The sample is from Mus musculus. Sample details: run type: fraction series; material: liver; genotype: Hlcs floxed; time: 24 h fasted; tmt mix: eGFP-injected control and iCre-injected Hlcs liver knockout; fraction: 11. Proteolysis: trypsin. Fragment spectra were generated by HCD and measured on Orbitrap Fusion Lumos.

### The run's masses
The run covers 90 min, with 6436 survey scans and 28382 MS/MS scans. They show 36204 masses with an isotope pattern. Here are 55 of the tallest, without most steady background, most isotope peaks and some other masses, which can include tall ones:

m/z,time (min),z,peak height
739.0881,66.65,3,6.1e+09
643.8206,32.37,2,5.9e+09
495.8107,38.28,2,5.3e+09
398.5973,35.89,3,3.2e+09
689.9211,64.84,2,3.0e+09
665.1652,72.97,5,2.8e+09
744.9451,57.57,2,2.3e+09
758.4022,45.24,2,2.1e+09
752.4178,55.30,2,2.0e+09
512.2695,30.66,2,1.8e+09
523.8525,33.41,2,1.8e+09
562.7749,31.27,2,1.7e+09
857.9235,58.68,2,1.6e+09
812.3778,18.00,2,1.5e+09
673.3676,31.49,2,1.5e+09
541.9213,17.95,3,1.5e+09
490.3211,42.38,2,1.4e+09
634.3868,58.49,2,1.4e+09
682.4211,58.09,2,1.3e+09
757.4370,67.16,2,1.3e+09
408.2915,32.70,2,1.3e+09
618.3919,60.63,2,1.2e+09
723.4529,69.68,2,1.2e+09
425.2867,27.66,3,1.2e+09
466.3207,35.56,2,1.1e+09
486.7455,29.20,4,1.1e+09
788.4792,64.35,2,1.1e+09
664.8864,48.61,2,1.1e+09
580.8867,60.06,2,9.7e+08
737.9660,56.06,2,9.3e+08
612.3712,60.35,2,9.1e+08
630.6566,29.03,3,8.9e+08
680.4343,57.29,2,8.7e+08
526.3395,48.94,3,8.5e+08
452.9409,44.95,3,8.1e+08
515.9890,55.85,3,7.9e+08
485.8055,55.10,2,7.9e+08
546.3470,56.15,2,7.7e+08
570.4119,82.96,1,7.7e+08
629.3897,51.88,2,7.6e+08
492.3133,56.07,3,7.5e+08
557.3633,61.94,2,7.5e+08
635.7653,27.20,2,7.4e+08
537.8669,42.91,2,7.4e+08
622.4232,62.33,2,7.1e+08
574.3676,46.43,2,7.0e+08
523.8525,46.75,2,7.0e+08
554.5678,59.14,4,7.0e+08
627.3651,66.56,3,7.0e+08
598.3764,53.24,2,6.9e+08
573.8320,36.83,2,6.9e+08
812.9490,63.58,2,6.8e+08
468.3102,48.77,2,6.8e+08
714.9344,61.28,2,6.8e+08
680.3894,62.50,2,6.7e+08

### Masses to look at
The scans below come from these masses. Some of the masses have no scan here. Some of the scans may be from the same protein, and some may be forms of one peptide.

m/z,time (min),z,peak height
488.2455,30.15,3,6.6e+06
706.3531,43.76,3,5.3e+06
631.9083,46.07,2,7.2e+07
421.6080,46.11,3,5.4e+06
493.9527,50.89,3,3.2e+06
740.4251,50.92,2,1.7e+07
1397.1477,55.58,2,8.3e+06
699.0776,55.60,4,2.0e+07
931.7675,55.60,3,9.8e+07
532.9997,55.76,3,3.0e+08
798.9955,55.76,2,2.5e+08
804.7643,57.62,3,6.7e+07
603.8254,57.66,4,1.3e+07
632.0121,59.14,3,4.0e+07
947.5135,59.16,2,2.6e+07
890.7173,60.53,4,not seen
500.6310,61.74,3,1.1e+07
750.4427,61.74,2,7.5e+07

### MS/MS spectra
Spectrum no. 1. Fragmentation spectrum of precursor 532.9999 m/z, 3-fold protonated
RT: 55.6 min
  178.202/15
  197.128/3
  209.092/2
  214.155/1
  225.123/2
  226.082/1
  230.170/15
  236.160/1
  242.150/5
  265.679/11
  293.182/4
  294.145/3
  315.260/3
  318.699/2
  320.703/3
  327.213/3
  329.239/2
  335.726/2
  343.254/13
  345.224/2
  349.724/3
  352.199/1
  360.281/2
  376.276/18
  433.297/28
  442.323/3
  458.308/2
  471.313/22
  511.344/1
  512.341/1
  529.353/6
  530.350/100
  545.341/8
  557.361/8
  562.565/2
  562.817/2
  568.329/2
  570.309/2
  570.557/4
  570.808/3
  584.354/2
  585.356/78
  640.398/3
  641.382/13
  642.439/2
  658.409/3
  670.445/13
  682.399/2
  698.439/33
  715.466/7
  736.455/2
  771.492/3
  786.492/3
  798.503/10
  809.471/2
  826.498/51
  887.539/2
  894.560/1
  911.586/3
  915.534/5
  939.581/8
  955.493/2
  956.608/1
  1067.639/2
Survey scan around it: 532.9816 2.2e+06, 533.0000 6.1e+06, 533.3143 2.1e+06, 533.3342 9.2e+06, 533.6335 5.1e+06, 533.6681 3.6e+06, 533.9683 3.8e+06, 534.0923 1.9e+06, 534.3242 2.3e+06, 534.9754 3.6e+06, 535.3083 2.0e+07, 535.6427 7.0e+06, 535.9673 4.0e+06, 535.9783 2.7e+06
Call: (+229.16)-LQNLQLQPGK(+229.16)
Conf.: 99%
Source protein: Sterol carrier protein 2 (Scp2, P32020)
Explained peaks:
214.155  internal-LQ-CO
230.170  whole tag
242.150  internal-LQ
265.679  y3^2+
315.260  a1
343.254  b1
376.276  y1
433.297  y2
471.313  b2
512.341  y3-H2O
530.350  y3
557.361  a3
568.329  b3-NH3
585.356  b3
640.398  y4-H2O
641.382  y4-NH3
658.409  y4
670.445  a4
698.439  b4
771.492  y5
798.503  a5
809.471  b5-NH3
826.498  b5
911.586  a6
939.581  b6
1067.639  b7

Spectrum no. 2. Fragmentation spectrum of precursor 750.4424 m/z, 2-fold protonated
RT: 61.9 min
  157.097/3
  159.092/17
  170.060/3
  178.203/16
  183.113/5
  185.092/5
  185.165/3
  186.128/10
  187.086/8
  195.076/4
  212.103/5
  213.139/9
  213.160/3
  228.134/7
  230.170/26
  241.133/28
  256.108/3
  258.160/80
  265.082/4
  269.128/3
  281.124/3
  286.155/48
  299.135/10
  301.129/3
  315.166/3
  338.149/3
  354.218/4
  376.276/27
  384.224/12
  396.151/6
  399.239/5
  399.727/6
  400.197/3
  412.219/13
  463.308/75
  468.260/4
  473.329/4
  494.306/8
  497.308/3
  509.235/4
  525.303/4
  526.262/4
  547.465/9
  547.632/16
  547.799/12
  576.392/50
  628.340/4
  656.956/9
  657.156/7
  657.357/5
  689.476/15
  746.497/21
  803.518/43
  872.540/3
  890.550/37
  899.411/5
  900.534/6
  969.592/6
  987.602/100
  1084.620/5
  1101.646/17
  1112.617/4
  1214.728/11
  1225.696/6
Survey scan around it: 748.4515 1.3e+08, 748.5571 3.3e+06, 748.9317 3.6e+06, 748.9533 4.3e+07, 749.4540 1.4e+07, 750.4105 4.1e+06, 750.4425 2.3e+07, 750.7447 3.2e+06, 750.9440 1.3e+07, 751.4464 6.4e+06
Call: WVINPSGGLISK(+229.16)
Conf.: 99%
Source protein: Sterol carrier protein 2 (Scp2, P32020)
Explained peaks:
157.097  internal-PS-CO
159.092  Imm-W
185.092  internal-PS
185.165  internal-VI-CO
212.103  internal-NP
213.160  internal-VI
228.134  internal-IN
230.170  whole tag
258.160  a2
281.124  internal-NPS-H2O
286.155  b2
299.135  internal-NPS
315.166  internal-SGGL
376.276  y1
399.239  b3
412.219  internal-INPS
463.308  y2
494.306  y8^2+
525.303  internal-PSGGLI
576.392  y3
689.476  y4
746.497  y5
803.518  y6
872.540  y7-H2O
890.550  y7
969.592  y8-H2O
987.602  y8
1084.620  y9-NH3
1101.646  y9
1214.728  y10

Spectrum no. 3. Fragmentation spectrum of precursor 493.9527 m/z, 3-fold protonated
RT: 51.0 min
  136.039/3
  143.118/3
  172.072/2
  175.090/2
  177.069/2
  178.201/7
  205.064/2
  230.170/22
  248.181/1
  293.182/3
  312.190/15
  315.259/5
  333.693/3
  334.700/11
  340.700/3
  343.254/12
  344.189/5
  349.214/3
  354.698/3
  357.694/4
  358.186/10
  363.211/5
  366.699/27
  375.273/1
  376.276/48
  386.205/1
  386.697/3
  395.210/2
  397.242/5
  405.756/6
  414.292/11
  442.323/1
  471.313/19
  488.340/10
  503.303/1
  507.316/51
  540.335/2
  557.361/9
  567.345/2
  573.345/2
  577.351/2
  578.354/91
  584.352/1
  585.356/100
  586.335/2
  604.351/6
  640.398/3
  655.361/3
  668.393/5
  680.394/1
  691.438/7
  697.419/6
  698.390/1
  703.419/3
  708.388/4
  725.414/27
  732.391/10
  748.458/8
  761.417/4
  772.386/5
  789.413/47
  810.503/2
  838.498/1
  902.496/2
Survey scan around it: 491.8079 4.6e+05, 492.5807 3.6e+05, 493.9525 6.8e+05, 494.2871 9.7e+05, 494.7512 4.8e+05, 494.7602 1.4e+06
Call: (+229.16)-IAGNM(+15.99)GLAMK(+229.16)
Conf.: 99%
Source protein: Sterol carrier protein 2 (Scp2, P32020)
Explained peaks:
172.072  internal-GN
177.069  internal-M(+15.99)G-CO
205.064  internal-M(+15.99)G
230.170  whole tag
315.259  a1
343.254  b1
376.276  y1
414.292  b2
471.313  b3
507.316  y2
557.361  a4
567.345  b4-H2O
578.354  y3
585.356  b4
668.393  b5-CH4SO
691.438  y4
725.414  b6-CH4SO
732.391  b5
748.458  y5
761.417  a6
772.386  b6-NH3
789.413  b6
838.498  b7-CH4SO
902.496  b7

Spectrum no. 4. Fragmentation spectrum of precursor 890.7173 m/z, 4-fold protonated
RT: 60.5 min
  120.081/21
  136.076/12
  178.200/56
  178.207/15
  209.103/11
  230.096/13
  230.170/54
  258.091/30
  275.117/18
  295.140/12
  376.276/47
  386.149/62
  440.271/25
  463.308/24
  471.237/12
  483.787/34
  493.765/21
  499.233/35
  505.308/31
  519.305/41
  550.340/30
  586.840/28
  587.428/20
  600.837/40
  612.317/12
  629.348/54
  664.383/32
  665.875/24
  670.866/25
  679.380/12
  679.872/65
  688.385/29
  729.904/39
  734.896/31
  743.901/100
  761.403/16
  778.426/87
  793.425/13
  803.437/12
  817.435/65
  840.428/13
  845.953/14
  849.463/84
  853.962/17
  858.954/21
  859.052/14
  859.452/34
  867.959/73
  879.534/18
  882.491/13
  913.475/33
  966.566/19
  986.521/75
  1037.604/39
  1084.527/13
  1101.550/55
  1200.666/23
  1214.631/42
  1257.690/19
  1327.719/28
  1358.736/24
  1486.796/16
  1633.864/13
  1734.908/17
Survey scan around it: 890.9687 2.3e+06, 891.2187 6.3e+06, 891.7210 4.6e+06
Call: (+229.16)-K(+229.16)YESAYGTQFTPC(+57.02)QLLLDHANNSSK(+229.16)
Conf.: 99%
Source protein: Trifunctional enzyme subunit alpha, mitochondrial (Hadha, Q8BMS1)
Explained peaks:
120.081  Imm-F
136.076  Imm-Y
209.103  internal-HA
230.096  internal-PC(+57.02)-CO
230.170  whole tag
258.091  internal-PC(+57.02)
376.276  y1
386.149  internal-PC(+57.02)Q
440.271  b3^2+
463.308  y2
483.787  b4^2+
493.765  y7^2+
499.233  internal-PC(+57.02)QL
519.305  b5^2+
550.340  y3
587.428  b1
600.837  b6^2+
612.317  internal-PC(+57.02)QLL
629.348  b7^2+
664.383  y4
670.866  b8-H2O^2+
679.872  b8^2+
734.896  b9-H2O^2+
743.901  b9^2+
761.403  y5-NH3
778.426  y5
817.435  b10^2+
849.463  y6
858.954  b11-H2O^2+
859.452  b11-NH3^2+
867.959  b11^2+
879.534  b3
913.475  y14^2+
966.566  b4
986.521  y7
1037.604  b5
1084.527  y8-NH3
1101.550  y8
1200.666  b6
1214.631  y9
1257.690  b7
1327.719  y10
1358.736  b8
1486.796  b9
1633.864  b10
1734.908  b11

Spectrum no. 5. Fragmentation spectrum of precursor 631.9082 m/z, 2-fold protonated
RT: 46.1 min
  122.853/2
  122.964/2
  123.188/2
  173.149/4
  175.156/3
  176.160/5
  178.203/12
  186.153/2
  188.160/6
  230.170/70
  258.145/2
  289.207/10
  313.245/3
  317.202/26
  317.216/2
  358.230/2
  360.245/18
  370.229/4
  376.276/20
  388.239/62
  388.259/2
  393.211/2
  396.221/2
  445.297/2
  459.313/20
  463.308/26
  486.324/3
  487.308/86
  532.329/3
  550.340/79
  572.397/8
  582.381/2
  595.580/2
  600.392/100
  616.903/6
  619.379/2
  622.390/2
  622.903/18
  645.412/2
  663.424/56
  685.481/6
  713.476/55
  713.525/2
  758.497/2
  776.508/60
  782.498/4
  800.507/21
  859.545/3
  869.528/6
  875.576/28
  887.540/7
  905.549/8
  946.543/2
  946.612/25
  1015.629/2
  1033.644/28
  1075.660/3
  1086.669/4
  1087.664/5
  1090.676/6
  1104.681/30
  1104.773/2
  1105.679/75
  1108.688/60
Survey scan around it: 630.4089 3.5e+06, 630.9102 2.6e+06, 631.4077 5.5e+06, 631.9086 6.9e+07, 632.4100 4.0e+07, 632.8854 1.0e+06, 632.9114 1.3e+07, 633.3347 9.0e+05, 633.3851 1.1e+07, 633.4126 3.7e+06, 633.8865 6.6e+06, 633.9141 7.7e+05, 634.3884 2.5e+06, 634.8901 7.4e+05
Call: (+229.16)-SAVLISSK(+229.16)
Conf.: 99%
Source protein: Trifunctional enzyme subunit alpha, mitochondrial (Hadha, Q8BMS1)
Explained peaks:
230.170  whole tag
289.207  a1
317.202  b1
360.245  a2
370.229  b2-H2O
376.276  y1
388.239  b2
445.297  y2-H2O
459.313  a3
463.308  y2
487.308  b3
532.329  y3-H2O
550.340  y3
572.397  a4
582.381  b4-H2O
600.392  b4
622.903  p-H2O^2+
645.412  y4-H2O
663.424  y4
685.481  a5
713.476  b5
758.497  y5-H2O
776.508  y5
782.498  b6-H2O
800.507  b6
859.545  a7
869.528  b7-H2O
875.576  y6
887.540  b7
946.612  y7

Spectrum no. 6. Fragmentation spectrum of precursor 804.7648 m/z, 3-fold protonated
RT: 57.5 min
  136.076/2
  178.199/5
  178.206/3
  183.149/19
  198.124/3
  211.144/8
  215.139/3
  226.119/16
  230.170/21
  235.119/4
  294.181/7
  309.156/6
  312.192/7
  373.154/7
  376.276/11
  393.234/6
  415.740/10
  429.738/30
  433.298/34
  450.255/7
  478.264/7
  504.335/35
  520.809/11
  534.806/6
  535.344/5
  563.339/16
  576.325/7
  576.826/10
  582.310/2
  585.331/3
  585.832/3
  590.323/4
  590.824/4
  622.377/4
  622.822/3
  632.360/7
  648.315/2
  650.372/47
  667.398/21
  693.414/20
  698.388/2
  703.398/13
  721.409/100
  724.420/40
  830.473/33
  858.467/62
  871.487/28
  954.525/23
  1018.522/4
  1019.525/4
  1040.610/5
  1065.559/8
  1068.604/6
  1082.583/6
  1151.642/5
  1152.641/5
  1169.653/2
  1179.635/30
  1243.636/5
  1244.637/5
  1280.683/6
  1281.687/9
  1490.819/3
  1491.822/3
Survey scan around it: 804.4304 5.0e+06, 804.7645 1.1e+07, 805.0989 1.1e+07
Call: (+229.16)-YGLSAHPITPQM(+15.99)FGYAGK(+229.16)
Conf.: 99%
Source protein: Sterol carrier protein 2 (Scp2, P32020)
Explained peaks:
136.076  Imm-Y
183.149  internal-PI-CO
198.124  internal-PQ-CO
211.144  internal-PI
215.139  internal-IT
226.119  internal-PQ
230.170  whole tag
235.119  internal-HP
294.181  internal-PIT-H2O
312.192  internal-PIT
373.154  internal-PQM(+15.99)
376.276  y1
393.234  b1
429.738  b6^2+
433.298  y2
450.255  b2
478.264  b7^2+
504.335  y3
534.806  b8^2+
535.344  a3
563.339  b3
576.325  b9-H2O^2+
576.826  b9-H2O^2+ iso1
585.331  b9^2+
585.832  b9^2+ iso1
622.377  a4
632.360  b4-H2O
650.372  b4
667.398  y4
693.414  a5
703.398  b5-H2O
721.409  b5
724.420  y5
830.473  a6
858.467  b6
871.487  y6
954.525  y7-CH4SO
1018.522  y7
1019.525  y7 iso1
1040.610  a8
1068.604  b8
1082.583  y8-CH4SO
1151.642  b9-H2O
1152.641  b9-H2O iso1
1169.653  b9
1179.635  y9-CH4SO
1243.636  y9
1244.637  y9 iso1
1280.683  y10-CH4SO
1281.687  y10-CH4SO iso1
1490.819  y12-CH4SO
1491.822  y12-CH4SO iso1

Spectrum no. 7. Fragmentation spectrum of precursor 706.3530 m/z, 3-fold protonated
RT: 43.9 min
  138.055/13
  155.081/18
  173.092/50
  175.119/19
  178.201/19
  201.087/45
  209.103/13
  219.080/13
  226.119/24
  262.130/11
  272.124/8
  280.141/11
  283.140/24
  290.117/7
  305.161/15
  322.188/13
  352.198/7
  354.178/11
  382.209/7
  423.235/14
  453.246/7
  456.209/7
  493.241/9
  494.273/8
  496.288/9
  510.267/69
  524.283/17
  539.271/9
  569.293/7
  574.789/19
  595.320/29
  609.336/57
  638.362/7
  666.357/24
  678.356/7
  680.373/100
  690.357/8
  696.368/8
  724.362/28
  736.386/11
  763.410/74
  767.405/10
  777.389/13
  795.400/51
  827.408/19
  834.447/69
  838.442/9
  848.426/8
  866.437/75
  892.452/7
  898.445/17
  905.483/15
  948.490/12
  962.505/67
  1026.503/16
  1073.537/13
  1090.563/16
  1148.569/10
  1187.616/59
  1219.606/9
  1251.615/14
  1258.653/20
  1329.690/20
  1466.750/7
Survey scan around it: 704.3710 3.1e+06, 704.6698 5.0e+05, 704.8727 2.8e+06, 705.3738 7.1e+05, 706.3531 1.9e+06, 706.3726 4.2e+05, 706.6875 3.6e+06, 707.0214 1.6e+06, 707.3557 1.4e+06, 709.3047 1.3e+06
Call: AEATTLHAAPQGAAM(+15.99)AVSTFR
Conf.: 99%
Source protein: Complement component C8 gamma chain (C8g, Q8VCG4)
Explained peaks:
173.092  a2
175.119  y1
201.087  b2
209.103  internal-HA
219.080  internal-AM(+15.99)
226.119  internal-PQ
272.124  b3
280.141  internal-HAA
283.140  internal-PQG
290.117  internal-AAM(+15.99)
305.161  y2-NH3
322.188  y2
352.198  internal-TLH
354.178  internal-APQG
423.235  y3
453.246  internal-TTLH
456.209  b5-H2O
493.241  y4-NH3
510.267  y4
569.293  b6-H2O
574.789  b12^2+
609.336  y5
680.373  y6
696.368  a7
724.362  b7
763.410  y7-CH4SO
767.405  a8
777.389  b8-H2O
795.400  b8
827.408  y7
834.447  y8-CH4SO
838.442  a9
848.426  b9-H2O
866.437  b9
898.445  y8
905.483  y9-CH4SO
962.505  y10-CH4SO
1026.503  y10
1073.537  b11-H2O
1090.563  y11-CH4SO
1148.569  b12
1187.616  y12-CH4SO
1219.606  b13
1251.615  y12
1258.653  y13-CH4SO
1329.690  y14-CH4SO
1466.750  y15-CH4SO

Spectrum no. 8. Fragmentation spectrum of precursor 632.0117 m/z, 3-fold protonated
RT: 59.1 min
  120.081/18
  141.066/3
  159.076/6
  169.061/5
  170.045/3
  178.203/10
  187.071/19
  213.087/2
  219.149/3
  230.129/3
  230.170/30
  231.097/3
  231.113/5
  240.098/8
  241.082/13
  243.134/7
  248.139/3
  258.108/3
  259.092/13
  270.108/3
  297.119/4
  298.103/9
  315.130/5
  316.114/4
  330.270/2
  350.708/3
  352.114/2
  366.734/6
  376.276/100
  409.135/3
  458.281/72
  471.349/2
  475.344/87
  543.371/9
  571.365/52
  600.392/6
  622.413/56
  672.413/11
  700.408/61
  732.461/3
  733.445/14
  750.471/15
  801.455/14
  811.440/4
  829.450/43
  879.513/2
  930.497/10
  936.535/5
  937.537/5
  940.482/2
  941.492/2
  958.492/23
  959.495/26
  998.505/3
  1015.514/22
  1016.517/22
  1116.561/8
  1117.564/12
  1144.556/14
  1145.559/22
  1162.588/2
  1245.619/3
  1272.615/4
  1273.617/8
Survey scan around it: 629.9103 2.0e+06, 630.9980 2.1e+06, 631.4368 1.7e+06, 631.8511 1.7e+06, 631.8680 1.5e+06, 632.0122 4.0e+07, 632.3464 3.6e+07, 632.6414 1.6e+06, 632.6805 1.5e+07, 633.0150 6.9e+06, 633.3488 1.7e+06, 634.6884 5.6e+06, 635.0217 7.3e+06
Call: (+229.16)-K(+100.02)LEEEGEQFVK(+229.16)
Conf.: 90%
Source protein: Sterol carrier protein 2 (Scp2, P32020)
Explained peaks:
120.081  Imm-F
159.076  internal-EG-CO
169.061  internal-EG-H2O
187.071  internal-EG
230.170  whole tag
231.097  internal-EE-CO
240.098  internal-EQ-H2O
241.082  internal-EE-H2O
243.134  internal-LE
258.108  internal-EQ
259.092  internal-EE
297.119  internal-GEQ-H2O
298.103  internal-EEG-H2O
315.130  internal-GEQ
316.114  internal-EEG
350.708  b3^2+
376.276  y1
458.281  b1
475.344  y2
543.371  a2
571.365  b2
622.413  y3
672.413  a3
700.408  b3
732.461  y4-H2O
733.445  y4-NH3
750.471  y4
801.455  a4
811.440  b4-H2O
829.450  b4
879.513  y5
930.497  a5
936.535  y6
937.537  y6 iso1
940.482  b5-H2O
941.492  b5-H2O iso1
958.492  b5
959.495  b5 iso1
1015.514  b6
1016.517  b6 iso1
1116.561  a7
1144.556  b7
1272.615  b8

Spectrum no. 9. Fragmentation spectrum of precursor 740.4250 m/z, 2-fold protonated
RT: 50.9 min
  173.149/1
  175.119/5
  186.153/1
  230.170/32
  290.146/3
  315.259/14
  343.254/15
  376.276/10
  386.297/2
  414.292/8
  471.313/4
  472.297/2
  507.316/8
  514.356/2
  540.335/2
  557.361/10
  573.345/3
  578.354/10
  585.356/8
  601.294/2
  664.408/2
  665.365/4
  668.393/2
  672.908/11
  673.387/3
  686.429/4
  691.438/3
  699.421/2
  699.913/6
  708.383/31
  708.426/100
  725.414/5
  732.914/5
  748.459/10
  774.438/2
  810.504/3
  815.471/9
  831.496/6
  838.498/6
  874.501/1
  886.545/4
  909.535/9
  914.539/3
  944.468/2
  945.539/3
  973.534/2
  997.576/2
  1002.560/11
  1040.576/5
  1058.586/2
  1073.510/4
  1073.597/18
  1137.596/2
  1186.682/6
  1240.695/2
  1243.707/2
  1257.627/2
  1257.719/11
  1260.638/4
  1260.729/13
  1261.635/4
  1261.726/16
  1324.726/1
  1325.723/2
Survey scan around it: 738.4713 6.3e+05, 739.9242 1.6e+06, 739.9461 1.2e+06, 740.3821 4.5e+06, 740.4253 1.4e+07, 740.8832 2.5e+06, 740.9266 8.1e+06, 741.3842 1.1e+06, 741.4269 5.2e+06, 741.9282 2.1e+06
The same neutral mass as scan 3, in a different charge state and at about the same time. The peaks in common include scan 3's b2, b3, b4, y1, y2, y3, y4 and y5.
Call: (+229.16)-IAGNM(+15.99)GLAMK(+229.16)
Conf.: 99%
Source protein: Sterol carrier protein 2 (Scp2, P32020)
Explained peaks:
230.170  whole tag
315.259  a1
343.254  b1
376.276  y1
386.297  a2
414.292  b2
471.313  b3
507.316  y2
557.361  a4
578.354  y3
585.356  b4
668.393  b5-CH4SO
691.438  y4
708.426  p-CH4SO^2+
725.414  b6-CH4SO
748.459  y5
831.496  y6-CH4SO
838.498  b7-CH4SO
909.535  b8-CH4SO
945.539  a8
973.534  b8
1002.560  y8-CH4SO
1040.576  b9-CH4SO
1073.597  y9-CH4SO
1137.596  y9

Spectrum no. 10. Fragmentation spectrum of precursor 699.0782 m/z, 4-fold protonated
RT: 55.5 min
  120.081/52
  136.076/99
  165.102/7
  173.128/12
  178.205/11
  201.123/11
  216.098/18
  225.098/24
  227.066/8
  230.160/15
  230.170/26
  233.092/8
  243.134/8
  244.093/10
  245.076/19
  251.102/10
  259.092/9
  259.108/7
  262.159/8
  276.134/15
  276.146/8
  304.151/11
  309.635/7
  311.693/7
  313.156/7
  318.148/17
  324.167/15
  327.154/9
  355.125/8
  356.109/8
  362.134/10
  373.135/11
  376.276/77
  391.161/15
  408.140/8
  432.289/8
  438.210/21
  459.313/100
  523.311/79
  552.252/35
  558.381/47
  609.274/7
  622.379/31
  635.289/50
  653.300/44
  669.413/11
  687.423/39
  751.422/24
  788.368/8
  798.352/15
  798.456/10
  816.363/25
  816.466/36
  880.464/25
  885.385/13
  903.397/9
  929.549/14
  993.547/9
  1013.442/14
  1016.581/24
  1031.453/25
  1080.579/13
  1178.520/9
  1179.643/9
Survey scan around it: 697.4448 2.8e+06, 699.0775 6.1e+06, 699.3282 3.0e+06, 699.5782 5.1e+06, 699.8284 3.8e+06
Call: HSVNNTYSQFQDEYSLEEVM(+15.99)K(+229.16)
Conf.: 99%
Source protein: Sterol carrier protein 2 (Scp2, P32020)
Explained peaks:
120.081  Imm-F
136.076  Imm-Y
173.128  internal-SL-CO
201.123  internal-SL
216.098  internal-NT
225.098  b2
227.066  internal-DE-H2O
230.160  y2-CH4SO^2+
230.170  whole tag
233.092  internal-YS-H2O
243.134  internal-LE
244.093  internal-QD
245.076  internal-DE
251.102  internal-YS
259.092  internal-EE
262.159  y2^2+
276.134  internal-QF
311.693  y3^2+
318.148  b6-H2O^2+
324.167  b3
327.154  b6^2+
355.125  internal-QDE-H2O
373.135  internal-QDE
376.276  y1
391.161  internal-FQD
408.140  internal-DEY
438.210  b4
459.313  y2-CH4SO
523.311  y2
552.252  b5
558.381  y3-CH4SO
622.379  y3
635.289  b6-H2O
653.300  b6
687.423  y4-CH4SO
751.422  y4
788.368  a7
798.352  b7-H2O
816.363  b7
816.466  y5-CH4SO
880.464  y5
885.385  b8-H2O
903.397  b8
929.549  y6-CH4SO
993.547  y6
1013.442  b9-H2O
1016.581  y7-CH4SO
1031.453  b9
1080.579  y7
1178.520  b10
1179.643  y8-CH4SO

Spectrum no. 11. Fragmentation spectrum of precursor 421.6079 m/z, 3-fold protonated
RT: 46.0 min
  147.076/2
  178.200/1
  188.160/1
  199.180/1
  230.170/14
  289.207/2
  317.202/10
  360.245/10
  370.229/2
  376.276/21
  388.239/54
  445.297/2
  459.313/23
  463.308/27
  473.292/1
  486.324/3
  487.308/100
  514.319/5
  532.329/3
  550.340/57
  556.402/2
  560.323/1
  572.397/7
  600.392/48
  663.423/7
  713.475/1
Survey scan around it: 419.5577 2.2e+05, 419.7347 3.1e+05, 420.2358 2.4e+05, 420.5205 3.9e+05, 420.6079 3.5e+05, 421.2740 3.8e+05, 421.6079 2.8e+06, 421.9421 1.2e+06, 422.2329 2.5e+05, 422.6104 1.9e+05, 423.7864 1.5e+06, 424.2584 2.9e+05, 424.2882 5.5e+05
Same neutral mass as scan 5, at another charge and at about the same time. Recurring here: that scan's b2, b3, b4, b5, y1, y2, y3 and y4.
Call: (+229.16)-SAVLISSK(+229.16)
Conf.: 99%
Source protein: Trifunctional enzyme subunit alpha, mitochondrial (Hadha, Q8BMS1)
Explained peaks:
230.170  whole tag
289.207  a1
317.202  b1
360.245  a2
370.229  b2-H2O
376.276  y1
388.239  b2
445.297  y2-H2O
459.313  a3
463.308  y2
487.308  b3
532.329  y3-H2O
550.340  y3
572.397  a4
600.392  b4
663.423  y4
713.475  b5

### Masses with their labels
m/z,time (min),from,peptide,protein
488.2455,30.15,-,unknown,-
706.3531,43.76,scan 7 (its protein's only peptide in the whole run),AEATTLHAAPQGAAM(+15.99)AVSTFR,C8g (rests on one peptide)
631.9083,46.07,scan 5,(+229.16)-SAVLISSK(+229.16),Hadha
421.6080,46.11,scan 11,(+229.16)-SAVLISSK(+229.16),Hadha
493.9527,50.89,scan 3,(+229.16)-IAGNM(+15.99)GLAMK(+229.16),Scp2
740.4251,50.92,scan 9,(+229.16)-IAGNM(+15.99)GLAMK(+229.16),Scp2
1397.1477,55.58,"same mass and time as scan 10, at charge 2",HSVNNTYSQFQDEYSLEEVM(+15.99)K(+229.16),Scp2
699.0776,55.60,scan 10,HSVNNTYSQFQDEYSLEEVM(+15.99)K(+229.16),Scp2
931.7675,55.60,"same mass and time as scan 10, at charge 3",HSVNNTYSQFQDEYSLEEVM(+15.99)K(+229.16),Scp2
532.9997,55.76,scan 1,(+229.16)-LQNLQLQPGK(+229.16),Scp2
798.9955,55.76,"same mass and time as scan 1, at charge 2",(+229.16)-LQNLQLQPGK(+229.16),Scp2
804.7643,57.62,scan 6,(+229.16)-YGLSAHPITPQM(+15.99)FGYAGK(+229.16),Scp2
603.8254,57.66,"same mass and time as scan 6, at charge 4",(+229.16)-YGLSAHPITPQM(+15.99)FGYAGK(+229.16),Scp2
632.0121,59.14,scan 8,(+229.16)-K(+100.02)LEEEGEQFVK(+229.16),Scp2
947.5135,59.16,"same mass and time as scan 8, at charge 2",(+229.16)-K(+100.02)LEEEGEQFVK(+229.16),Scp2
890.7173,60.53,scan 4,(+229.16)-K(+229.16)YESAYGTQFTPC(+57.02)QLLLDHANNSSK(+229.16),Hadha
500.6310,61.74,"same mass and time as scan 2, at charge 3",WVINPSGGLISK(+229.16),Scp2
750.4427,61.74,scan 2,WVINPSGGLISK(+229.16),Scp2

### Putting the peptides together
- Scans 1, 2, 3, 6, 8, 9 and 10: 6 peptides of Sterol carrier protein 2 (Scp2, P32020). These scans cover residues 151-168, 191-211, 342-353, 443-453 and 525-544 of its 547 residues.
- Scans 4, 5 and 11: 2 peptides of Trifunctional enzyme subunit alpha, mitochondrial (Hadha, Q8BMS1). These scans cover residues 87-94 and 735-759 of its 763 residues.